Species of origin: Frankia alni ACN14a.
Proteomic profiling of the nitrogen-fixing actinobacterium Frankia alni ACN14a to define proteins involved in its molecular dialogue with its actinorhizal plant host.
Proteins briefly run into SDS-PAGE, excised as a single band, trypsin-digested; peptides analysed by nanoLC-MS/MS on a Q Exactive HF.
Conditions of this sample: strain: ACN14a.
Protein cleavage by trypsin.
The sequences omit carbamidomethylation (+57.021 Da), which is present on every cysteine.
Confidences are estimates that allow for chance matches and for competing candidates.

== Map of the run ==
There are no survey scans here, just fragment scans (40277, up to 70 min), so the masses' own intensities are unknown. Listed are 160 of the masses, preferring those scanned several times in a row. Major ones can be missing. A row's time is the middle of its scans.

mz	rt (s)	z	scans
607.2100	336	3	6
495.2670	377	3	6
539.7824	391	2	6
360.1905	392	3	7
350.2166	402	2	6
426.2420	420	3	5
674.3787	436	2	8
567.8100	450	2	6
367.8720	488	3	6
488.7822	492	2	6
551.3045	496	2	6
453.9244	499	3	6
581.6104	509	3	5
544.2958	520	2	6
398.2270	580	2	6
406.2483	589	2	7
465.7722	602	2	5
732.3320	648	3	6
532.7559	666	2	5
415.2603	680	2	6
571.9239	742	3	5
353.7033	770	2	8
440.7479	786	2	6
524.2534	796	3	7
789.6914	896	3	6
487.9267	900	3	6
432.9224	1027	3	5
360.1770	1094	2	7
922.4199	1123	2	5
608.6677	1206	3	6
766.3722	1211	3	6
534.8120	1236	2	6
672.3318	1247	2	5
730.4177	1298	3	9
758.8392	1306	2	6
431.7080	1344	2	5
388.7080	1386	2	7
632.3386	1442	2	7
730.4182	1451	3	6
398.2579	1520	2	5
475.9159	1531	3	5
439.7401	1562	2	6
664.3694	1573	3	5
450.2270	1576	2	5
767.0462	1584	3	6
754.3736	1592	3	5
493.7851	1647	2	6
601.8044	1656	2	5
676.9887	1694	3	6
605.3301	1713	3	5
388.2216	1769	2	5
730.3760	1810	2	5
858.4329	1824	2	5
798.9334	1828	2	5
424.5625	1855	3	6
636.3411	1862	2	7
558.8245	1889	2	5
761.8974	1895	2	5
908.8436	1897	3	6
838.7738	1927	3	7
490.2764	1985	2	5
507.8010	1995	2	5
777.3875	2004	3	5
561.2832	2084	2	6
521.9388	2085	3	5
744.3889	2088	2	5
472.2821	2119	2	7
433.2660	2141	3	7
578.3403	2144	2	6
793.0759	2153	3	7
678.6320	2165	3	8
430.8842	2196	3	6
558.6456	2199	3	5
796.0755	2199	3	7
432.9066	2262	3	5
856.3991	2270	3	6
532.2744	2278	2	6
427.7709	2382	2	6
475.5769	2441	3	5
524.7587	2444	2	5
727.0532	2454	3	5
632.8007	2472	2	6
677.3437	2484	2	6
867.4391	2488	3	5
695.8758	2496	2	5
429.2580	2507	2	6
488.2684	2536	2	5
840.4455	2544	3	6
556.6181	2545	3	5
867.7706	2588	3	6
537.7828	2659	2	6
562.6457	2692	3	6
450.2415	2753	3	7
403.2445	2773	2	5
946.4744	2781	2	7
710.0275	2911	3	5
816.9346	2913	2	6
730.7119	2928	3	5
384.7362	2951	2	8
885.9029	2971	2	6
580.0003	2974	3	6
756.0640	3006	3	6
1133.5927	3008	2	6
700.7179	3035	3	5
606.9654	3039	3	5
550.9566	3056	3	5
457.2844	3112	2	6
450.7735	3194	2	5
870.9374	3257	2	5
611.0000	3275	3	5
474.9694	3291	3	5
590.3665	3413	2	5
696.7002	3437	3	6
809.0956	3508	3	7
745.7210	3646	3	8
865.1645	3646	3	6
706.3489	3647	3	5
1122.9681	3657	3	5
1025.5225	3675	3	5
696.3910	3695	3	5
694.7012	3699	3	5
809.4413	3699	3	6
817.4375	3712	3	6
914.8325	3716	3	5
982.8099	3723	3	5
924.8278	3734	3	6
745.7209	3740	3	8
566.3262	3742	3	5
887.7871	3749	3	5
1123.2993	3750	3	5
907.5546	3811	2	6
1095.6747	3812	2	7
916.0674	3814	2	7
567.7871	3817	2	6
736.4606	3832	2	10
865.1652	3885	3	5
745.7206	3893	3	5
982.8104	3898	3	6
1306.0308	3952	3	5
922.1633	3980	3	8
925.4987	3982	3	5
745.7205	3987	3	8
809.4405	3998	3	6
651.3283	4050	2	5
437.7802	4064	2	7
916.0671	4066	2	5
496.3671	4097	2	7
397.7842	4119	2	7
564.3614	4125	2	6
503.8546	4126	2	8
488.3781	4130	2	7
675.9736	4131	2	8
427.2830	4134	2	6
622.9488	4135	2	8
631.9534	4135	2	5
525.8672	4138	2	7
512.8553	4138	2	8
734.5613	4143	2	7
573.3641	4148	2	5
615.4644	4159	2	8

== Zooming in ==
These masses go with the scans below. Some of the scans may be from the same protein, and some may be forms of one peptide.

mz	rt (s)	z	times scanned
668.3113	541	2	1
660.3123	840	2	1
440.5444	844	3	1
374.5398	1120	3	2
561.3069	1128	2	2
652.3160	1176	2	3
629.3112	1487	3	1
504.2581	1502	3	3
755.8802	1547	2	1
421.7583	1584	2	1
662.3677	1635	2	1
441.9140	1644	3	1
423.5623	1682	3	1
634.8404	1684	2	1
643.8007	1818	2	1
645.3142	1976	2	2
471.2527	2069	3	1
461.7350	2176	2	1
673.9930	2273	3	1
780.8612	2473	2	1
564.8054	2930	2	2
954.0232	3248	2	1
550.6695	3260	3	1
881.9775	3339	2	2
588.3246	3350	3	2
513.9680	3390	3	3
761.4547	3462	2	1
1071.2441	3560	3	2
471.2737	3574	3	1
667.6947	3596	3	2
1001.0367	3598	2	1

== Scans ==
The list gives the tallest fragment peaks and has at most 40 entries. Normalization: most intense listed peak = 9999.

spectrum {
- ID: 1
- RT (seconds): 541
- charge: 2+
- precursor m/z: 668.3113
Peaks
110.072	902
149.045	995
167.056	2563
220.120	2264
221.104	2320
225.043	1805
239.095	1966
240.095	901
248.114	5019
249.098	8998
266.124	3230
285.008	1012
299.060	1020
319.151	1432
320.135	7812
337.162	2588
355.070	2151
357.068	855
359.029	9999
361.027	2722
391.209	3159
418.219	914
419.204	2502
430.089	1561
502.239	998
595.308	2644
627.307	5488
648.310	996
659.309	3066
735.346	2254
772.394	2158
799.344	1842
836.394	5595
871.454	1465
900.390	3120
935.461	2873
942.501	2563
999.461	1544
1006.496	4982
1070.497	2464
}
Fragment annotation: y7 = 799.344; y8 = 900.390; y9 = 999.461; y10 = 1070.497; b2 = 266.124; b3 = 337.162; y6-CH4SO = 648.310; y7-CH4SO = 735.346; y8-CH4SO = 836.394; y9-CH4SO = 935.461; y10-CH4SO = 1006.496; b2-H2O = 248.114; b2-NH3 = 249.098; b3-H2O = 319.151; b3-NH3 = 320.135; b4-H2O = 418.219; b4-NH3 = 419.204; precursor-H2O^2 = 659.309; immonium H = 110.072
Top hit: QHAVTSAAM(+15.99)M(+15.99)TR
Assignment confidence: 90%
Protein: methylmalonyl-CoA mutase (mutA, Q0RFZ7)

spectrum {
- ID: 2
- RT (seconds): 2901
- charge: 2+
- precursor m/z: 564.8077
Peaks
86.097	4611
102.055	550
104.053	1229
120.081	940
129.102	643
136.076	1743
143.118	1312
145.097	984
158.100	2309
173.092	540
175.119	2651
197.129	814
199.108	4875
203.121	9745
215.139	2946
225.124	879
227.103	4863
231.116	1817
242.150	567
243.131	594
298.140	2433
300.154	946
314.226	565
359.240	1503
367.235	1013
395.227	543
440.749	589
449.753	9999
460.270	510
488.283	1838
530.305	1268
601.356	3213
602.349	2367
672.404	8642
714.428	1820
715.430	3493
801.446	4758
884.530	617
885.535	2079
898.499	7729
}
Fragment annotation: y1 = 175.119; y3 = 359.240; y4 = 488.283; y6 = 672.404; y7 = 801.446; y8 = 898.499; y8^2 = 449.753; b2 = 231.116; y8-H2O^2 = 440.749; a2 = 203.121; internal VP = 197.129; internal PE-CO = 199.108; internal PE = 227.103; internal PEA = 298.140; immonium L/I = 86.097; immonium E = 102.055; immonium M = 104.053
Top hit: MVPEALEALR
Assignment confidence: 99%
Protein: Uncharacterized protein (FRAAL2500, Q0RMU9)
Likely co-fragmented peptide: EIGILAAGNLR (2+), giving b3 = 300.154; y5 = 530.305; y7 = 714.428; y9 = 884.530

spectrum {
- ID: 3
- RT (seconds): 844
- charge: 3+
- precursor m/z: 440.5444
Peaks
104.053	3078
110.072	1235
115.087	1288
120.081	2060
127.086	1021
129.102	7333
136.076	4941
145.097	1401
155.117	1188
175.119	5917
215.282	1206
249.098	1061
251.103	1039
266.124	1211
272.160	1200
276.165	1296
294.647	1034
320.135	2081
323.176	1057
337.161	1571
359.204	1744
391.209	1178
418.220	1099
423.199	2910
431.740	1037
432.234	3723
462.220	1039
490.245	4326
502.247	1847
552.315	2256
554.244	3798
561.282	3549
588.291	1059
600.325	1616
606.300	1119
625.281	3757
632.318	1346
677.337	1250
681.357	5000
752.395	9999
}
Fragment annotation: y1 = 175.119; y2 = 276.165; y3 = 423.199; y4 = 554.244; y5 = 625.281; b2 = 266.124; b3 = 337.161; y3-CH4SO = 359.204; y4-CH4SO = 490.245; y5-CH4SO = 561.282; y6-CH4SO = 632.318; b2-NH3 = 249.098; b3-NH3 = 320.135; b4-H2O = 418.220; b6-H2O = 606.300; b7-H2O = 677.337; internal AVT = 272.160; immonium M = 104.053; immonium H = 110.072
Top hit: QHAVTSAAMM(+15.99)TR
Assignment confidence: 95%
Not ruled out: QHAVTSAAM(+15.99)MTR (5%)
Localization is not certain.
Protein: methylmalonyl-CoA mutase (mutA, Q0RFZ7)

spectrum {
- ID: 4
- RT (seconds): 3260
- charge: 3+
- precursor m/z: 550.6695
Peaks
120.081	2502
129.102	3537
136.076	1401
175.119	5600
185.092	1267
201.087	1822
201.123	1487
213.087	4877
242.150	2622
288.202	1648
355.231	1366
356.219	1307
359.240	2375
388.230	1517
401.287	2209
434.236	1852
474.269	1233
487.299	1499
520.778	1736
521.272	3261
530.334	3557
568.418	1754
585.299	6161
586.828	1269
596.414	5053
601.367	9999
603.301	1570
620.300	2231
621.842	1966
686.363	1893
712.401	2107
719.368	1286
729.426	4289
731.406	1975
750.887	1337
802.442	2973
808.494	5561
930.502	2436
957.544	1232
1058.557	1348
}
Fragment annotation: y1 = 175.119; y2 = 288.202; y3 = 401.287; y4 = 530.334; y5 = 601.367; y6 = 729.426; y8 = 957.544; b6 = 596.414; b8 = 808.494; y6-NH3 = 712.401; a6 = 568.418; internal LAG = 242.150; internal EIL = 356.219
Top hit: KILAGLPDLQAEILR
Assignment confidence: 99%
Protein: Uncharacterized protein (FRAAL2500, Q0RMU9)

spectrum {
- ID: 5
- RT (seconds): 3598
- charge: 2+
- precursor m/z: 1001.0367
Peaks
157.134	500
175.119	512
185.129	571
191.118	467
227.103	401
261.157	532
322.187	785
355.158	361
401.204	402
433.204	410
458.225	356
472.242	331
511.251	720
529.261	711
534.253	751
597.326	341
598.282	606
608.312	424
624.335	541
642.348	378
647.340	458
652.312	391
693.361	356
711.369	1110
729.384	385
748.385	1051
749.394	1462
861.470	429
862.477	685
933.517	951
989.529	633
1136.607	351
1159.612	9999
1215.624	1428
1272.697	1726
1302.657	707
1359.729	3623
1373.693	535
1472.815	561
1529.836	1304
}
Fragment annotation: y1 = 175.119; y2 = 322.187; y6 = 749.394; y7 = 862.477; y8 = 933.517; y10 = 1159.612; y11 = 1272.697; y12 = 1359.729; y13 = 1472.815; y14 = 1529.836; b2 = 185.129; b4 = 401.204; b5 = 472.242; b6 = 529.261; b7 = 642.348; b8 = 729.384; b6-H2O = 511.251; b7-H2O = 624.335; b8-H2O = 711.369; a2 = 157.134; internal PE = 227.103
Top hit: ALTDAGLSLPEALGQLEFR
Assignment confidence: 99%
Protein: methylmalonyl-CoA mutase (mutA, Q0RFZ7)

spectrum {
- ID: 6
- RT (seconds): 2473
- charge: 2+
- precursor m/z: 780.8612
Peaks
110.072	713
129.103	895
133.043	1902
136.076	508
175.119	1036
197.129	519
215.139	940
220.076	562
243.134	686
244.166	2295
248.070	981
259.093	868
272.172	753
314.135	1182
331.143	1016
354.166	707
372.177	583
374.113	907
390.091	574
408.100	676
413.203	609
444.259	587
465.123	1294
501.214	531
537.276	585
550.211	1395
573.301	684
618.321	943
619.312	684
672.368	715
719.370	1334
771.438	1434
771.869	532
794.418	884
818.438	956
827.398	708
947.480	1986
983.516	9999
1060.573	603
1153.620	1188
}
Fragment annotation: y1 = 175.119; y2 = 272.172; y4 = 444.259; y5 = 573.301; y6 = 672.368; y7 = 771.438; y9 = 983.516; y11 = 1153.620; b2 = 248.070; b3 = 408.100; b4 = 465.123; b3-H2O = 390.091; a1 = 133.043; a2 = 220.076; internal CGL = 331.143
Top hit: CSCGLPDVVETAPR
Assignment confidence: 99%
Protein: DUF501 domain-containing protein (FRAAL6231, Q0RCH0)
Likely co-fragmented peptide: ELEEIEVTGGTEVR (2+), giving b2 = 243.134; b3 = 372.177; y6 = 618.321; y7 = 719.370; y8 = 818.438; y9 = 947.480

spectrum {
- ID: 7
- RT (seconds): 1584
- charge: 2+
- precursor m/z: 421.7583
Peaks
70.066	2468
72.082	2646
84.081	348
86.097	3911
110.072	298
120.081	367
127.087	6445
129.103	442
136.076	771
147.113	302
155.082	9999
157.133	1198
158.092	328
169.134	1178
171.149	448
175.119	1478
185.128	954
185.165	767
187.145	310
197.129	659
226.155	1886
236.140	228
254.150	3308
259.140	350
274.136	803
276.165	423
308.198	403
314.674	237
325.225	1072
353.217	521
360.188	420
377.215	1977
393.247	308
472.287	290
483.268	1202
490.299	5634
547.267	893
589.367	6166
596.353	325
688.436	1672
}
Fragment annotation: y1 = 175.119; y2 = 276.165; y3 = 377.215; y4 = 490.299; y5 = 589.367; y6 = 688.436; y7^2 = 393.247; b2 = 155.082; b3 = 254.150; b4 = 353.217; y1-NH3 = 158.092; y2-NH3 = 259.140; y3-NH3 = 360.188; y4-H2O = 472.287; b3-H2O = 236.140; a2 = 127.087; a3 = 226.155; a4 = 325.225; internal PV-CO = 169.134; internal PV = 197.129; immonium P = 70.066; immonium V = 72.082; immonium L/I = 86.097
Top hit: GPVVLTTR
Assignment confidence: 99%
Protein: Uncharacterized protein (FRAAL2500, Q0RMU9)

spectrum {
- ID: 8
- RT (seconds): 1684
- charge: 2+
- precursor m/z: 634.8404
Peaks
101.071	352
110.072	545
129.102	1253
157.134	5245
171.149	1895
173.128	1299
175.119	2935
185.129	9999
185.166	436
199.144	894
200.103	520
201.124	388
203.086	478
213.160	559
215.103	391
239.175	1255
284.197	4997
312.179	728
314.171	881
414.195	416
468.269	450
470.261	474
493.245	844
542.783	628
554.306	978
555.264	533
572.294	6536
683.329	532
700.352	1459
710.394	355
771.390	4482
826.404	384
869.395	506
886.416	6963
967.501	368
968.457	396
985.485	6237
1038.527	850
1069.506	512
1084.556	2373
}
Fragment annotation: y1 = 175.119; y2 = 312.179; y4 = 572.294; y5 = 700.352; y6 = 771.390; y7 = 886.416; y8 = 985.485; y8^2 = 493.245; y9 = 1084.556; y9^2 = 542.783; b2 = 185.129; b3 = 284.197; y4-NH3 = 555.264; y5-NH3 = 683.329; y7-NH3 = 869.395; y8-NH3 = 968.457; a2 = 157.134; internal VV-CO = 171.149; internal LV-CO = 185.166; internal VV = 199.144; internal AQ = 200.103; internal LV = 213.160; internal VD = 215.103; internal VVD = 314.171; internal VDAQ = 414.195; immonium Q = 101.071; immonium H = 110.072
Top hit: ALVVDAQPYHR
Assignment confidence: 99%
Protein: methylmalonyl-CoA mutase (mutA, Q0RFZ7)

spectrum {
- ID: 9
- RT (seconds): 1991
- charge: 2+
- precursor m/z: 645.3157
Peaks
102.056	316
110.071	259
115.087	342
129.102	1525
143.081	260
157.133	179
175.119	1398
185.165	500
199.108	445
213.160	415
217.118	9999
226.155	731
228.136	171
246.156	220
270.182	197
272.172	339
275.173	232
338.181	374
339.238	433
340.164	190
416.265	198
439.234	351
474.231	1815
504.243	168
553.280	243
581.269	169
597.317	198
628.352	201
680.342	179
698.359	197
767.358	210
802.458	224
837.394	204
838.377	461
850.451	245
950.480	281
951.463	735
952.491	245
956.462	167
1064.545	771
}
Fragment annotation: y2 = 217.118; b2 = 143.081; y1-H2O = 102.056; y2-H2O = 199.108; b5-H2O = 340.164; b6-H2O = 439.234; b9-H2O = 698.359; a2 = 115.087
Top hit: AAAGSVGTTEEVPT
Assignment confidence: 60%
Protein: DUF501 domain-containing protein (FRAAL6231, Q0RCH0), if the peptide is right

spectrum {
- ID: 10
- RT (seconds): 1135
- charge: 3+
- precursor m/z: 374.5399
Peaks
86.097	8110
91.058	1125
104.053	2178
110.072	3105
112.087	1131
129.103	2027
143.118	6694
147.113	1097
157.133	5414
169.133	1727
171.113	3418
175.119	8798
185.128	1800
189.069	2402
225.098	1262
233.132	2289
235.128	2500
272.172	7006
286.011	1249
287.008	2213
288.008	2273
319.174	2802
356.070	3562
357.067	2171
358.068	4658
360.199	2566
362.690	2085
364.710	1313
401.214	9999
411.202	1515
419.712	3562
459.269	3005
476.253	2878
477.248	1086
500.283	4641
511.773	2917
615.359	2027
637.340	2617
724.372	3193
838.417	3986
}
Fragment annotation: y1 = 175.119; y3 = 401.214; y4 = 500.283; y5 = 637.340; y5^2 = 319.174; y6 = 724.372; y6^2 = 362.690; y7 = 838.417; y7^2 = 419.712; y8^2 = 476.253; y9^2 = 511.773; b2 = 171.113; y7-NH3^2 = 411.202; a2 = 143.118; internal AI-CO = 157.133; internal AI = 185.128; internal SH = 225.098; immonium L/I = 86.097; immonium H = 110.072; immonium R-NH3 = 112.087
Top hit: VAINSHVPER
Assignment confidence: 99%
Protein: Uncharacterized protein (FRAAL2500, Q0RMU9)

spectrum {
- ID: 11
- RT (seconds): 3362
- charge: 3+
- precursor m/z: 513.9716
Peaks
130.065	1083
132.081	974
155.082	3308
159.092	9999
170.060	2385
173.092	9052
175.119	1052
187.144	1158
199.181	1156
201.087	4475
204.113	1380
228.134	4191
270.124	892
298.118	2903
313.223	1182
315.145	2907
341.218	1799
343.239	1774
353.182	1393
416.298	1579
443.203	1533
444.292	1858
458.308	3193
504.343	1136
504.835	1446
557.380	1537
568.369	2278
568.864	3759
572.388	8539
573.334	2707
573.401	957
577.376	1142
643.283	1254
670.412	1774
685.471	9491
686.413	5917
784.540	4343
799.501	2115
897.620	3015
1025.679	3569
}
Fragment annotation: y3 = 416.298; y5 = 572.388; y6 = 685.471; y6^2 = 343.239; y7 = 784.540; y8 = 897.620; y9 = 1025.679; y10^2 = 577.376; y11^2 = 670.412; b2 = 201.087; b5 = 643.283; y9-NH3^2 = 504.835; y10-NH3^2 = 568.864; a2 = 173.092; internal WQ = 315.145; internal WQQ = 443.203; immonium W = 159.092
Top hit: AEWQQLVLGVLRK
Assignment confidence: 99%
Protein: methylmalonyl-CoA mutase (mutA, Q0RFZ7)
Likely co-fragmented peptide: GGLILDIGLR (2+), giving y1 = 175.119; b3 = 228.134; b4 = 341.218; y4 = 458.308; y5 = 573.334; y7 = 799.501

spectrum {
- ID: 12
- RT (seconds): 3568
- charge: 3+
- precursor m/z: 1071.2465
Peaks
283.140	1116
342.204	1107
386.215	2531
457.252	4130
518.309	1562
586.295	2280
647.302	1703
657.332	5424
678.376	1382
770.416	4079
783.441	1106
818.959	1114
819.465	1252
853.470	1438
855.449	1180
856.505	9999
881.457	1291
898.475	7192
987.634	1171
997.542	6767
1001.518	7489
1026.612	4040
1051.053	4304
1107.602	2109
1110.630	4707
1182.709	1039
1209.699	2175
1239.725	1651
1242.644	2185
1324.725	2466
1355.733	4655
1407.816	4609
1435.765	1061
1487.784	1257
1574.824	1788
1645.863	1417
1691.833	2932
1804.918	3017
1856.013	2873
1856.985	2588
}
Fragment annotation: y3 = 386.215; y4 = 457.252; y5 = 586.295; y6 = 657.332; y7 = 770.416; y8 = 898.475; y9 = 997.542; y10 = 1110.630; y11 = 1209.699; y12 = 1324.725; y13 = 1487.784; y14 = 1574.824; y15 = 1645.863; y17 = 1856.013; b3 = 342.204; b8 = 855.449; b11 = 1242.644; b12 = 1355.733; b12^2 = 678.376; b14^2 = 783.441; b15^2 = 818.959; b18^2 = 1001.518; b19^2 = 1051.053; b20^2 = 1107.602; y8-NH3 = 881.457; b16-H2O^2 = 853.470; internal APN = 283.140; internal PLASYD = 647.302; b15^2 M+1 = 819.465
Top hit: VLEAELEAIHHLPLASYDVLVQLAEAPNR with an M+1 precursor
Assignment confidence: 90%
Protein: MarR-family transcriptional regulator (FRAAL6084, Q0RCW6)

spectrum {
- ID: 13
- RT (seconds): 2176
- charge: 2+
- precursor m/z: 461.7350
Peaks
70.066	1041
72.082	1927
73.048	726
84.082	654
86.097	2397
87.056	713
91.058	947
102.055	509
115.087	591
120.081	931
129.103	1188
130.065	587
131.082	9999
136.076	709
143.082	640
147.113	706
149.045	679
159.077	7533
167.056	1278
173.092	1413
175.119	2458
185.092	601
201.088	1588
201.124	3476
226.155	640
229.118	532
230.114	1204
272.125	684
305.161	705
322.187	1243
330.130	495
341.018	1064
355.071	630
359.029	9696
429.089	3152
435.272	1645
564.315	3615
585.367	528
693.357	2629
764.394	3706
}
Fragment annotation: y1 = 175.119; y2 = 322.187; y3 = 435.272; y4 = 564.315; y5 = 693.357; y6 = 764.394; b2 = 159.077; b3 = 230.114; y2-NH3 = 305.161; a2 = 131.082; internal AA-CO = 115.087; internal AA = 143.082; internal AE-CO = 173.092; internal AE = 201.088; internal AAE = 272.125; internal AEE = 330.130; immonium L/I = 86.097; immonium E = 102.055; immonium F = 120.081
Top hit: SAAEELFR
Assignment confidence: 99%
Protein: methylmalonyl-CoA mutase (mutA, Q0RFZ7)

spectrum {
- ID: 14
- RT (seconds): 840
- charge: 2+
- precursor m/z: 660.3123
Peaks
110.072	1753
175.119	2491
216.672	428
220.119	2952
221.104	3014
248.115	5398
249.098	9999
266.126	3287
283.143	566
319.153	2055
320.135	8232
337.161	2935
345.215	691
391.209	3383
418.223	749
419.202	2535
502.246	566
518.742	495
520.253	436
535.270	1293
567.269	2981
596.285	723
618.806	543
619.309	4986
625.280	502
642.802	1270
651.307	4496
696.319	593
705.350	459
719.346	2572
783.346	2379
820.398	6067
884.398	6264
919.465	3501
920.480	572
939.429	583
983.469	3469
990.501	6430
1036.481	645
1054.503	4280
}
The same neutral mass as scan 3, at another charge and at about the same time. Recurring here: that scan's b2, b3, y1 and y5.
Fragment annotation: y1 = 175.119; y5 = 625.280; y6 = 696.319; y7 = 783.346; y8 = 884.398; y9 = 983.469; y10 = 1054.503; y11^2 = 596.285; b2 = 266.126; b3 = 337.161; y8-CH4SO = 820.398; y9-CH4SO = 919.465; y10-CH4SO = 990.501; b2-H2O = 248.115; b2-NH3 = 249.098; b3-H2O = 319.153; b3-NH3 = 320.135; b4-H2O = 418.223; b4-NH3 = 419.202; b5-NH3 = 520.253; precursor-H2O^2 = 651.307; immonium H = 110.072
Top hit: QHAVTSAAMM(+15.99)TR
Assignment confidence: 50%
Not ruled out: QHAVTSAAM(+15.99)MTR (50%)
Localization is not certain.
Protein: methylmalonyl-CoA mutase (mutA, Q0RFZ7)

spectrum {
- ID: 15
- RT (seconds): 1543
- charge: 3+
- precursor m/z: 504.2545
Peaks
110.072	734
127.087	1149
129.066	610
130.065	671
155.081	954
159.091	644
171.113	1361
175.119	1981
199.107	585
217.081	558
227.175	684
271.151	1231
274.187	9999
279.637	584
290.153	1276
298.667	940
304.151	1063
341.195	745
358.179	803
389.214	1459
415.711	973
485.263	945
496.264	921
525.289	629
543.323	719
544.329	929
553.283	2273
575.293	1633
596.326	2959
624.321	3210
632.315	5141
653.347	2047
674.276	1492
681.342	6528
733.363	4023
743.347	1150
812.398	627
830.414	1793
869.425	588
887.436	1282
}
Fragment annotation: y1 = 175.119; y2 = 274.187; y3 = 389.214; y4 = 575.293; y5 = 632.315; y6 = 733.363; y7 = 830.414; y7^2 = 415.711; y8 = 887.436; b3 = 271.151; b5 = 496.264; b6 = 553.283; b7 = 624.321; b8 = 681.342; y4-NH3^2 = 279.637; y6-H2O^2 = 358.179; y7-H2O = 812.398; y8-H2O = 869.425; b7-NH3^2 = 304.151; a6 = 525.289; a7 = 596.326; a8 = 653.347; internal GP-CO = 127.087; internal GA = 129.066; internal GP = 155.081; internal PT-CO = 171.113; internal PT = 199.107; immonium W = 159.091
Top hit: GGRPQGAGPTGWDVR
Assignment confidence: 99%
Protein: methylmalonyl-CoA mutase (mutA, Q0RFZ7)

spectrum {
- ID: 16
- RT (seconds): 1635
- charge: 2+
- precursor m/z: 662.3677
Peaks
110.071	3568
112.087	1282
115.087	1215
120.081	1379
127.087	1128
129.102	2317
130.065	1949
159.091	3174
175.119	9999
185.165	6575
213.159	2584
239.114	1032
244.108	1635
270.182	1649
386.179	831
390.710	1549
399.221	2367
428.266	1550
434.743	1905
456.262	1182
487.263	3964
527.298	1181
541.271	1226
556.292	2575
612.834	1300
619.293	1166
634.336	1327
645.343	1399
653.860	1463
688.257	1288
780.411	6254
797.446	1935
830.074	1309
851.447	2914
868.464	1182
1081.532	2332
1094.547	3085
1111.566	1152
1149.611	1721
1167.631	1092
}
Fragment annotation: y1 = 175.119; y4 = 487.263; y7 = 797.446; y7^2 = 399.221; y8 = 868.464; y8^2 = 434.743; y10 = 1111.566; y10^2 = 556.292; y11^2 = 612.834; b2 = 213.159; b3 = 270.182; b4 = 456.262; b5 = 527.298; b11 = 1149.611; y7-NH3 = 780.411; y7-NH3^2 = 390.710; y8-NH3 = 851.447; y10-NH3 = 1094.547; a2 = 185.165; a4 = 428.266; precursor-NH3^2 = 653.860; internal GW = 244.108; immonium R-NH3 = 112.087; immonium W = 159.091
Top hit: VIGWAPGRPSQR
Assignment confidence: 99%
Protein: Uncharacterized protein (FRAAL2500, Q0RMU9)

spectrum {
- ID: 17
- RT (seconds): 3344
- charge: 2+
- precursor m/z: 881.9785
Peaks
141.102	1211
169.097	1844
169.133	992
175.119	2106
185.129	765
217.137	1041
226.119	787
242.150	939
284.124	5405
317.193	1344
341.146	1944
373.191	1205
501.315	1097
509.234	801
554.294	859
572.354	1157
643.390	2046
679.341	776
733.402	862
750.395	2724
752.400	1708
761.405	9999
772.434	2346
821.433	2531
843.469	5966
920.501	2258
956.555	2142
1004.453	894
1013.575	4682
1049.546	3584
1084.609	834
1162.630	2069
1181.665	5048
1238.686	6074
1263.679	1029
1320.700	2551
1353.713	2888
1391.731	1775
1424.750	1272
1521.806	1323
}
Fragment annotation: y1 = 175.119; y3 = 317.193; y5 = 501.315; y6 = 572.354; y7 = 643.390; y8 = 772.434; y9 = 843.469; y10 = 956.555; y11 = 1013.575; y12 = 1084.609; y13 = 1181.665; y14 = 1238.686; y15 = 1353.713; y16 = 1424.750; y17 = 1521.806; y17^2 = 761.405; b3 = 242.150; b8 = 679.341; y17-H2O^2 = 752.400; internal PA-CO = 141.102; internal PA = 169.097; internal LA = 185.129; internal GPA = 226.119; internal PAD = 284.124; internal PADG = 341.146; internal PADGPA = 509.234
Top hit: AGLPADGPAGLAEAAALAAR
Assignment confidence: 99%
Protein: methylmalonyl-CoA mutase (mutA, Q0RFZ7)

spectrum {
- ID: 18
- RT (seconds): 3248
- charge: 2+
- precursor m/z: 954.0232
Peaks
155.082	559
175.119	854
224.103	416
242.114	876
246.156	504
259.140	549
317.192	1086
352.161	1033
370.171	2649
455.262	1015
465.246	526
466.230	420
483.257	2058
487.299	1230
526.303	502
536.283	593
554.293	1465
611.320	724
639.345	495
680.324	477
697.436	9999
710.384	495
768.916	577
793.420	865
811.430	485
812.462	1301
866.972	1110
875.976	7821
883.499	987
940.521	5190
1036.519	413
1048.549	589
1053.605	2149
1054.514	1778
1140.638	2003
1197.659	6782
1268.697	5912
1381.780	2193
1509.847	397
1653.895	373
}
Fragment annotation: y1 = 175.119; y2 = 246.156; y3 = 317.192; y5 = 487.299; y7 = 697.436; y8 = 812.462; y9 = 883.499; y10 = 940.521; y11 = 1053.605; y12 = 1140.638; y13 = 1197.659; y14 = 1268.697; y15 = 1381.780; y16 = 1509.847; y18 = 1653.895; y19^2 = 875.976; b7 = 639.345; b8 = 710.384; y19-H2O^2 = 866.972; internal PG = 155.082; internal PGS-H2O = 224.103; internal PGS = 242.114; internal PGSQ = 370.171; internal PGSQL = 483.257; internal PGSQLA = 554.293
Top hit: GVPGSQLAGSLGADPIGLAAR
Assignment confidence: 99%
Protein: methylmalonyl-CoA mutase (mutA, Q0RFZ7)

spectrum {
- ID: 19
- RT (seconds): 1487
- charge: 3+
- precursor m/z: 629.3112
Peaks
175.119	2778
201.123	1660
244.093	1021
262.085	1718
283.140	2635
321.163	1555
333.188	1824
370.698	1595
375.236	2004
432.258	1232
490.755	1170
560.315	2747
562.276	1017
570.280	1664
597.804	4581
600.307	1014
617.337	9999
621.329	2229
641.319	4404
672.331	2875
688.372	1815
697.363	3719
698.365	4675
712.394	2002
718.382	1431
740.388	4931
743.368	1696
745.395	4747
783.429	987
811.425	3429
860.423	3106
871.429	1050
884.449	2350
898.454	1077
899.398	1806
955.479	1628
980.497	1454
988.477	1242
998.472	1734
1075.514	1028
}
Fragment annotation: y1 = 175.119; y3 = 333.188; y4 = 432.258; y6 = 560.315; y7 = 617.337; y8 = 688.372; y9 = 745.395; y10 = 860.423; y12 = 988.477; y13 = 1075.514; b5 = 570.280; b6 = 641.319; b6^2 = 321.163; b7 = 740.388; b7^2 = 370.698; b8 = 811.425; b9 = 898.454; b10 = 955.479; y7-NH3 = 600.307; a7 = 712.394; a8 = 783.429; internal GAD = 244.093
Top hit: RGPCVAVASGADGAGGAVASR
Assignment confidence: 90%
Protein: DUF501 domain-containing protein (FRAAL6231, Q0RCH0)

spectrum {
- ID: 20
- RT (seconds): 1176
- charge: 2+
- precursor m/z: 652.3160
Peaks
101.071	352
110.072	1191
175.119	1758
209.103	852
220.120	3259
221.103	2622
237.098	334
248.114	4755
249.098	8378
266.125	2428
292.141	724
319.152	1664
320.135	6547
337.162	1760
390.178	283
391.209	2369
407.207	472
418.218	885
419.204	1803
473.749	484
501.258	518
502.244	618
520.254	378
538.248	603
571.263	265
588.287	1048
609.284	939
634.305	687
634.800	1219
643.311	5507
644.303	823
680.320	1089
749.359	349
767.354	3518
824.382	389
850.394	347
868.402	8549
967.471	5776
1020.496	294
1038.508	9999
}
Against scan 3, this peptide measures about 15.99 Da lighter. Shared peaks include that scan's b2, b3 and y1. Moved by the same mass: that scan's y3 to 407.207, y4 to 538.248, y5 to 609.284.
Fragment annotation: y1 = 175.119; y3 = 407.207; y4 = 538.248; y5 = 609.284; y6 = 680.320; y7 = 767.354; y8 = 868.402; y9 = 967.471; y10 = 1038.508; y11^2 = 588.287; b2 = 266.125; b3 = 337.162; y3-NH3 = 390.178; y8-H2O = 850.394; y10-H2O = 1020.496; b2-H2O = 248.114; b2-NH3 = 249.098; b3-H2O = 319.152; b3-NH3 = 320.135; b4-H2O = 418.218; b4-NH3 = 419.204; b5-NH3 = 520.254; b8-NH3 = 749.359; a1 = 101.071; precursor-H2O^2 = 643.311; internal HA = 209.103; immonium H = 110.072
Top hit: QHAVTSAAMMTR
Assignment confidence: 99%
Protein: methylmalonyl-CoA mutase (mutA, Q0RFZ7)

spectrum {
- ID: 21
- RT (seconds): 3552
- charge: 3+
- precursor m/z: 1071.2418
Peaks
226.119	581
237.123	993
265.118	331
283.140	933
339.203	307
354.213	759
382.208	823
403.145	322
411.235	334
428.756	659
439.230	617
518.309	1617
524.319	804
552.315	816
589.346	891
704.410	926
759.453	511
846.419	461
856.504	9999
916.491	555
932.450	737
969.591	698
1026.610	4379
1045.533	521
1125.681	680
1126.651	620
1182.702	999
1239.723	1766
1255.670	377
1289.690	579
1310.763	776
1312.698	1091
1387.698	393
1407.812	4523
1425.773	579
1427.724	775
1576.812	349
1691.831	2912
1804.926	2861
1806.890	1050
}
Fragment annotation: y4 = 518.309; y5 = 589.346; y7 = 759.453; y8 = 856.504; y8^2 = 428.756; y9 = 969.591; y10 = 1026.610; y11 = 1125.681; y12 = 1182.702; y13 = 1239.723; y14 = 1310.763; y15 = 1407.812; y15^2 = 704.410; b2 = 265.118; b8 = 916.491; b11 = 1289.690; b14 = 1576.812; b15 = 1691.831; b15^2 = 846.419; b16 = 1804.926; a2 = 237.123; internal PAG = 226.119; internal PAGG = 283.140; internal LPAG = 339.203; internal PAGGV = 382.208; internal TADD = 403.145; internal PAGGVG = 439.230
Top hit: TYDGPLIRPLYTADDLPAGGVGLPGLAPFVR
Assignment confidence: 99%
Protein: methylmalonyl-CoA mutase (mutA, Q0RFZ7)

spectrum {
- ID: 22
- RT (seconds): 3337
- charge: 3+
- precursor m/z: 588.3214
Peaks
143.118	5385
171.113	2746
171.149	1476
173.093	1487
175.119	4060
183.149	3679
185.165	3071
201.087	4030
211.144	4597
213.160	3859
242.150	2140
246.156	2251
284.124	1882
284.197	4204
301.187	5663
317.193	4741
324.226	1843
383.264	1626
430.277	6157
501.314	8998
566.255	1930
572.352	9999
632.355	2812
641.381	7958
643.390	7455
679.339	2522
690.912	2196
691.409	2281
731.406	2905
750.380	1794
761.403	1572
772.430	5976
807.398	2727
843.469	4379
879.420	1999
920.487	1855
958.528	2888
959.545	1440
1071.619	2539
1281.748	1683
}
The same neutral mass as scan 17, at another charge and at about the same time. Shared peaks include scan 17's y1, y3, y5, y6, y7, y8, y9 and y17^2.
Fragment annotation: y1 = 175.119; y2 = 246.156; y3 = 317.193; y4 = 430.277; y5 = 501.314; y6 = 572.352; y7 = 643.390; y8 = 772.430; y9 = 843.469; y17^2 = 761.403; b3 = 242.150; b8 = 679.339; b9 = 750.380; b10 = 807.398; b11 = 920.487; internal GL-CO = 143.118; internal GL = 171.113; internal AE-CO = 173.093; internal LP-CO = 183.149; internal AE = 201.087; internal LP = 211.144; internal PAD = 284.124
Top hit: AGLPADGPAGLAEAAALAAR
Assignment confidence: 99%
Protein: methylmalonyl-CoA mutase (mutA, Q0RFZ7)

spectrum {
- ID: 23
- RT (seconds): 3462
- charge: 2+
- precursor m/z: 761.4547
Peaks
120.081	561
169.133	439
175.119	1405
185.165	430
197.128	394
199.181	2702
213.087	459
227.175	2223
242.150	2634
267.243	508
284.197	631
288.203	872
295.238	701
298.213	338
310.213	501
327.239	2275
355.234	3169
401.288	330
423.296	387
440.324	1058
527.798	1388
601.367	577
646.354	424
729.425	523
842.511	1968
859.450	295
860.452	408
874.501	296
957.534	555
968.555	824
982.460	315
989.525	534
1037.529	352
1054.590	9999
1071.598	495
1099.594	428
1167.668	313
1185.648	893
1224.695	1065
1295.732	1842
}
Compared with scan 4, this peptide measures about 128.09 Da lighter. Recurring here: scan 4's y1, y2, y3, y5, y6 and y8.
Fragment annotation: y1 = 175.119; y2 = 288.203; y3 = 401.288; y5 = 601.367; y6 = 729.425; y7 = 842.511; y8 = 957.534; y9 = 1054.590; y9^2 = 527.798; y10 = 1167.668; y11 = 1224.695; y12 = 1295.732; b2 = 227.175; b3 = 298.213; b4 = 355.234; a2 = 199.181; a4 = 327.239; internal PD = 213.087; internal LQ = 242.150
Top hit: ILAGLPDLQAEILR
Assignment confidence: 99%
Protein: Uncharacterized protein (FRAAL2500, Q0RMU9)

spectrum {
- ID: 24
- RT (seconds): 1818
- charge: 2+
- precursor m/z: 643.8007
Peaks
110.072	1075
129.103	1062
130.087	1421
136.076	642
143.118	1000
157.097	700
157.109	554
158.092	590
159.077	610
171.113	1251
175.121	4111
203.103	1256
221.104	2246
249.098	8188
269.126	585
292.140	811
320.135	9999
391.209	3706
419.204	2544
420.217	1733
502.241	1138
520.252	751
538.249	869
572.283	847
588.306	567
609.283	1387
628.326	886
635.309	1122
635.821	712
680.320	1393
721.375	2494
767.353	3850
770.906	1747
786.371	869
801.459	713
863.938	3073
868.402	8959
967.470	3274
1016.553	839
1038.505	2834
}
Relative to scan 20, this peptide measures about 17.03 Da lighter. Recurring here: scan 20's y1, y4, y5, y6, y7, y8, y9 and y10. Moved by the same mass: scan 20's b2 to 249.098, b3 to 320.135.
Fragment annotation: y1 = 175.121; y4 = 538.249; y5 = 609.283; y6 = 680.320; y7 = 767.353; y8 = 868.402; y9 = 967.470; y10 = 1038.505; b2 = 249.098; b3 = 320.135; b4 = 419.204; b5 = 520.252; y1-H2O = 157.109; y1-NH3 = 158.092; b5-H2O = 502.241; a2 = 221.104; a3 = 292.140; a4 = 391.209; internal AV-CO = 143.118; internal SA = 159.077; internal AV = 171.113; immonium H = 110.072
Top hit: (-17.03)-QHAVTSAAMMTR
Assignment confidence: 99%
Protein: methylmalonyl-CoA mutase (mutA, Q0RFZ7)

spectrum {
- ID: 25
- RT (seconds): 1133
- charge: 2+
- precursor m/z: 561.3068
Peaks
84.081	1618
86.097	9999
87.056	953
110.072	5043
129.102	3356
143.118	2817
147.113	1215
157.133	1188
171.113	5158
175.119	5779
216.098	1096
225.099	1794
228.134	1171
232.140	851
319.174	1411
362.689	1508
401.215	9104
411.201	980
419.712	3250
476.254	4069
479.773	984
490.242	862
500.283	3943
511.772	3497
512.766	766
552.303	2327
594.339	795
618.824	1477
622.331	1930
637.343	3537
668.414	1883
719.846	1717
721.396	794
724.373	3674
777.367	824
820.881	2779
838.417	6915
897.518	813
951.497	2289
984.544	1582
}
Same neutral mass as scan 10, in a different charge state and at about the same time. The peaks in common include that scan's y5, y5^2, y6, y6^2, y7, y7^2, y8^2 and y9^2.
Fragment annotation: y1 = 175.119; y3 = 401.215; y4 = 500.283; y5 = 637.343; y5^2 = 319.174; y6 = 724.373; y6^2 = 362.689; y7 = 838.417; y7^2 = 419.712; y8 = 951.497; y8^2 = 476.254; y9^2 = 511.772; b2 = 171.113; b6 = 622.331; b7 = 721.396; y7-NH3^2 = 411.201; a2 = 143.118; a6 = 594.339; precursor-H2O^2 = 552.303; internal SH = 225.099; internal IN = 228.134; immonium L/I = 86.097; immonium N = 87.056; immonium H = 110.072
Top hit: VAINSHVPER
Assignment confidence: 99%
Protein: Uncharacterized protein (FRAAL2500, Q0RMU9)

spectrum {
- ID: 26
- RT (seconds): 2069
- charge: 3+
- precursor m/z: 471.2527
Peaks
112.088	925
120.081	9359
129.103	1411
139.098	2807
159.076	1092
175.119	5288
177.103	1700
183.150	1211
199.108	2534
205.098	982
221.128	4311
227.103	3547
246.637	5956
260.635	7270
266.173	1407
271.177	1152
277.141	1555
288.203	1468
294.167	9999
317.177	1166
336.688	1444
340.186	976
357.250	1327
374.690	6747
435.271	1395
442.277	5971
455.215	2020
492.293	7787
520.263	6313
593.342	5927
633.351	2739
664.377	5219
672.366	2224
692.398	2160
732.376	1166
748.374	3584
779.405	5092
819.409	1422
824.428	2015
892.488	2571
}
Fragment annotation: y1 = 175.119; y2 = 288.203; y3 = 435.271; y4 = 492.293; y5 = 593.342; y6 = 664.377; y7 = 779.405; y8 = 892.488; b2 = 294.167; b4 = 520.263; b4^2 = 260.635; b5 = 633.351; b5^2 = 317.177; b6 = 748.374; b6^2 = 374.690; b7 = 819.409; y2-NH3 = 271.177; b2-NH3 = 277.141; a2 = 266.173; internal TG = 159.076; internal GF-CO = 177.103; internal PE-CO = 199.108; internal GF = 205.098; internal PE = 227.103; internal PEL = 340.186; internal PELD = 455.215; immonium R-NH3 = 112.088; immonium F = 120.081
Top hit: RHPELDATGFLR
Assignment confidence: 99%
Protein: Uncharacterized protein (FRAAL2500, Q0RMU9)

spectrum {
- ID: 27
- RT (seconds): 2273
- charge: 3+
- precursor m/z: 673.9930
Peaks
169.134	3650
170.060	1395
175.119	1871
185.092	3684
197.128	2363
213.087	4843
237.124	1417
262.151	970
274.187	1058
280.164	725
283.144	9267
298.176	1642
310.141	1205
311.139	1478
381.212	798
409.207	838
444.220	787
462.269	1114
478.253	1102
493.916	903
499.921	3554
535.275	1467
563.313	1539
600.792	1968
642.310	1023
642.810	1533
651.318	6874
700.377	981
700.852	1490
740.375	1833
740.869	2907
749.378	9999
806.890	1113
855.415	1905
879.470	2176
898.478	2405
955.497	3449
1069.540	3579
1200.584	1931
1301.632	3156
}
Fragment annotation: y1 = 175.119; y2 = 262.151; y4 = 462.269; y5 = 563.313; y6 = 700.377; y8 = 898.478; y9 = 955.497; y9^2 = 478.253; y10 = 1069.540; y10^2 = 535.275; y11 = 1200.584; y11^2 = 600.792; y12 = 1301.632; y12^2 = 651.318; y13^2 = 700.852; y14^2 = 749.378; y15^2 = 806.890; y16^2 = 855.415; b2 = 311.139; y12-H2O^2 = 642.310; y12-NH3^2 = 642.810; y14-H2O^2 = 740.375; y14-NH3^2 = 740.869; a2 = 283.144; internal PV-CO = 169.134; internal PD-CO = 185.092; internal PV = 197.128; internal PD = 213.087; internal PVT-H2O = 280.164; internal PVT = 298.176; internal PDP = 310.141; internal PDPV = 409.207
Top hit: FYPDPVTMNGPTHTTVSR
Assignment confidence: 99%
Protein: Uncharacterized protein (FRAAL2500, Q0RMU9)

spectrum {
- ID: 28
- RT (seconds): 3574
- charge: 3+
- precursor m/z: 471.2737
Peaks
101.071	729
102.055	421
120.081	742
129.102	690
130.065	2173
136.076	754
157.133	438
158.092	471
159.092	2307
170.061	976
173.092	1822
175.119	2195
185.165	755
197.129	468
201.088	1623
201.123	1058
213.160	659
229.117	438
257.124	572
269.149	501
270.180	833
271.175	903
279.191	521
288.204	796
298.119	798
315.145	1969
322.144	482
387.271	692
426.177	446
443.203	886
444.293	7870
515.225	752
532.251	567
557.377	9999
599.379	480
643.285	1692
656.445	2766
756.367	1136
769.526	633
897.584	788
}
Relative to scan 11, the neutral mass is about 128.09 Da lighter. Shared peaks include that scan's b2 and b5. Shifted by that mass, divided by the ion's charge: scan 11's y3 to 288.204 (y2 here), y5 to 444.293 (y4 here), y6 to 557.377 (y5 here), y6^2 to 279.191 (y5^2 here), y7 to 656.445 (y6 here).
Fragment annotation: y1 = 175.119; y2 = 288.204; y3 = 387.271; y4 = 444.293; y5 = 557.377; y5^2 = 279.191; y6 = 656.445; y7 = 769.526; y8 = 897.584; b2 = 201.088; b4 = 515.225; b5 = 643.285; b6 = 756.367; y1-NH3 = 158.092; y2-NH3 = 271.175; a2 = 173.092; internal LV-CO = 185.165; internal LV = 213.160; internal QQ = 257.124; internal VLG = 270.180; internal WQ = 315.145; internal WQQ = 443.203; immonium Q = 101.071; immonium E = 102.055; immonium W = 159.092
Top hit: AEWQQLVLGVLR
Assignment confidence: 99%
Protein: methylmalonyl-CoA mutase (mutA, Q0RFZ7)

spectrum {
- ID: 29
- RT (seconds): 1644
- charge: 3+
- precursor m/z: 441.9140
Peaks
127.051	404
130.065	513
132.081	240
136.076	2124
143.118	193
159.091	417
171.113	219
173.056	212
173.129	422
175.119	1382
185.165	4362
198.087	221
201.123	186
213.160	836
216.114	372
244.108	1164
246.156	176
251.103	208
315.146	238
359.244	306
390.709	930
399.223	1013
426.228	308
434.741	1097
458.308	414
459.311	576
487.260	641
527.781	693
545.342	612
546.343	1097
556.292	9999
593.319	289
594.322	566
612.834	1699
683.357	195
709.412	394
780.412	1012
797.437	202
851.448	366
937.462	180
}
Same neutral mass as scan 16, at another charge and at about the same time. Shared peaks include that scan's b2, y1, y4, y7, y7^2, y8^2, y10^2 and y11^2.
Fragment annotation: y1 = 175.119; y4 = 487.260; y7 = 797.437; y7^2 = 399.223; y8^2 = 434.741; y9^2 = 527.781; y10^2 = 556.292; y11^2 = 612.834; b2 = 213.160; y6-NH3 = 683.357; y7-NH3 = 780.412; y7-NH3^2 = 390.709; y8-NH3 = 851.448; y8-NH3^2 = 426.228; a2 = 185.165; internal IG-CO = 143.118; internal IG = 171.113; internal GW-CO = 216.114; internal GW = 244.108; internal GWA = 315.146; immonium W = 159.091
Top hit: VIGWAPGRPSQR
Assignment confidence: 99%
Protein: Uncharacterized protein (FRAAL2500, Q0RMU9)

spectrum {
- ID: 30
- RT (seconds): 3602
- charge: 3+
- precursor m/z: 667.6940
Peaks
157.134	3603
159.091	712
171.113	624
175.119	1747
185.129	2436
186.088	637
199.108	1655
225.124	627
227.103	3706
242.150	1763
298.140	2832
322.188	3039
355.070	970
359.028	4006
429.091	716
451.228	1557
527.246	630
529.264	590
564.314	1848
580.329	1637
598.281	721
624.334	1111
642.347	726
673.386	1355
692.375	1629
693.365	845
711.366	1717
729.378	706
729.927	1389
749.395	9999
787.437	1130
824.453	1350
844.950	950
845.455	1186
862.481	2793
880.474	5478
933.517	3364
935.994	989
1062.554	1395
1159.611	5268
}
Same neutral mass as scan 5, in a different charge state and at about the same time. Recurring here: that scan's b7, b8, y1, y2, y6, y7, y8 and y10.
Fragment annotation: y1 = 175.119; y2 = 322.188; y3 = 451.228; y4 = 564.314; y5 = 692.375; y6 = 749.395; y7 = 862.481; y8 = 933.517; y9 = 1062.554; y10 = 1159.611; b2 = 185.129; b6 = 529.264; b7 = 642.347; b8 = 729.378; y7-NH3 = 845.455; b7-H2O = 624.334; b8-H2O = 711.366; b9-H2O = 824.453; a2 = 157.134; internal GL = 171.113; internal GQ = 186.088; internal PE-CO = 199.108; internal PE = 227.103; internal QL = 242.150; internal PEA = 298.140
Top hit: ALTDAGLSLPEALGQLEFR
Assignment confidence: 99%
Protein: methylmalonyl-CoA mutase (mutA, Q0RFZ7)

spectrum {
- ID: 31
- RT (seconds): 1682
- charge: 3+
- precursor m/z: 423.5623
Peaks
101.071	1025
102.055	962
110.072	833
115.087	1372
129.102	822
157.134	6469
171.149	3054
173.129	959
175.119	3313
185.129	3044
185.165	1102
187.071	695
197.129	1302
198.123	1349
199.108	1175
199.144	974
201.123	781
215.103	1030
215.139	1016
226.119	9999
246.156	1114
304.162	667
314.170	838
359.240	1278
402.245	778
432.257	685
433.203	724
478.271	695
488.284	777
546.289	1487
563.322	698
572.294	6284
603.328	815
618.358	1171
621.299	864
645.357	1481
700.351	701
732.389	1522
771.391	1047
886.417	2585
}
The same neutral mass as scan 8, in a different charge state and at about the same time. Recurring here: that scan's b2, y1, y4, y5, y6 and y7.
Fragment annotation: y1 = 175.119; y4 = 572.294; y5 = 700.351; y6 = 771.391; y7 = 886.417; b2 = 185.129; a2 = 157.134; internal VVD = 314.170; immonium Q = 101.071; immonium H = 110.072
Top hit: ALVVDAQPYHR
Assignment confidence: 99%
Protein: methylmalonyl-CoA mutase (mutA, Q0RFZ7)

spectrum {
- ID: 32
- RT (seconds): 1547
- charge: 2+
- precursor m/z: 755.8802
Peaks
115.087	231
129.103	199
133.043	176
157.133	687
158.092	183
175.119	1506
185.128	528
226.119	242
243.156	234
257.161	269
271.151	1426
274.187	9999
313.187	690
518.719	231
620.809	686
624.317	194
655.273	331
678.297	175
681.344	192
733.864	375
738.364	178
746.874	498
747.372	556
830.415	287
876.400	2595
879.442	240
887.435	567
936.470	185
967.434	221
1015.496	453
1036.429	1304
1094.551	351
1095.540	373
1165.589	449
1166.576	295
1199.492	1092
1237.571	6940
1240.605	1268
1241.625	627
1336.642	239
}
Same neutral mass as scan 15, at another charge and at about the same time. Shared peaks include scan 15's b3, b7, b8, y1, y2, y7 and y8.
Fragment annotation: y1 = 175.119; y2 = 274.187; y7 = 830.415; y8 = 887.435; y10 = 1015.496; y12 = 1240.605; y12^2 = 620.809; b3 = 271.151; b7 = 624.317; b8 = 681.344; b10 = 879.442; b11 = 936.470; b13 = 1237.571; b14 = 1336.642; y1-NH3 = 158.092; y2-NH3 = 257.161; a3 = 243.156; precursor-H2O^2 = 746.874; precursor-NH3^2 = 747.372; internal PQ = 226.119
Top hit: GGRPQGAGPTGWDVR
Assignment confidence: 99%
Protein: methylmalonyl-CoA mutase (mutA, Q0RFZ7)

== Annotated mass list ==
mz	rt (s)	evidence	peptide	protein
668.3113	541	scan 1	QHAVTSAAM(+15.99)M(+15.99)TR	mutA
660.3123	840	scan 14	QHAVTSAAMM(+15.99)TR (site uncertain)	mutA
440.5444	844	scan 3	QHAVTSAAMM(+15.99)TR (site uncertain)	mutA
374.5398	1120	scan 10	VAINSHVPER	Uncharacterized protein (Q0RMU9)
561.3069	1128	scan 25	VAINSHVPER	Uncharacterized protein (Q0RMU9)
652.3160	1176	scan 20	QHAVTSAAMMTR	mutA
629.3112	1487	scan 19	RGPCVAVASGADGAGGAVASR	DUF501 domain-containing protein (Q0RCH0)
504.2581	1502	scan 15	GGRPQGAGPTGWDVR	mutA
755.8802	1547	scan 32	GGRPQGAGPTGWDVR	mutA
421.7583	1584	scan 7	GPVVLTTR	Uncharacterized protein (Q0RMU9)
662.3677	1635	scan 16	VIGWAPGRPSQR	Uncharacterized protein (Q0RMU9)
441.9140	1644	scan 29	VIGWAPGRPSQR	Uncharacterized protein (Q0RMU9)
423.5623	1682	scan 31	ALVVDAQPYHR	mutA
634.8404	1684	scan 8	ALVVDAQPYHR	mutA
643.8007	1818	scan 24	(-17.03)-QHAVTSAAMMTR	mutA
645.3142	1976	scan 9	AAAGSVGTTEEVPT (uncertain)	DUF501 domain-containing protein (Q0RCH0), if the peptide is right
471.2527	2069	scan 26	RHPELDATGFLR	Uncharacterized protein (Q0RMU9)
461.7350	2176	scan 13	SAAEELFR	mutA
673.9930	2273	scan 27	FYPDPVTMNGPTHTTVSR	Uncharacterized protein (Q0RMU9)
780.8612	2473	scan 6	CSCGLPDVVETAPR	DUF501 domain-containing protein (Q0RCH0)
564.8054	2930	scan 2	MVPEALEALR	Uncharacterized protein (Q0RMU9)
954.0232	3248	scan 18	GVPGSQLAGSLGADPIGLAAR	mutA
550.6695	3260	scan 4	KILAGLPDLQAEILR	Uncharacterized protein (Q0RMU9)
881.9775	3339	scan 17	AGLPADGPAGLAEAAALAAR	mutA
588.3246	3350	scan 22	AGLPADGPAGLAEAAALAAR	mutA
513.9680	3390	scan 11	AEWQQLVLGVLRK	mutA
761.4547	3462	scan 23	ILAGLPDLQAEILR	Uncharacterized protein (Q0RMU9)
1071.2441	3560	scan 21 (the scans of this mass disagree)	TYDGPLIRPLYTADDLPAGGVGLPGLAPFVR	mutA
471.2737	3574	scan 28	AEWQQLVLGVLR	mutA
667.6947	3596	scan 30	ALTDAGLSLPEALGQLEFR	mutA
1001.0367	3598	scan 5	ALTDAGLSLPEALGQLEFR	mutA

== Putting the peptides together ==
- Scans 1, 3, 5, 8, 11, 13, 14, 15, 17, 18, 20, 21, 22, 24, 28, 30, 31 and 32: 10 peptides of methylmalonyl-CoA mutase (mutA, Q0RFZ7). These scans cover residues 20-32, 53-98, 162-169, 175-215, 225-235, 257-275 and 314-325 of its 635 residues.
- Scans 2, 4, 7, 10, 16, 23, 25, 26, 27 and 29: 8 peptides of Uncharacterized protein (FRAAL2500, Q0RMU9). These scans cover residues 1-20, 53-67, 95-102, 111-128, 146-157 and 198-209 of its 267 residues.
- Scans 6 and 19: 2 peptides of DUF501 domain-containing protein (FRAAL6231, Q0RCH0). These scans cover residues 51-64 and 176-196 of its 214 residues. Scan 9 may belong here too.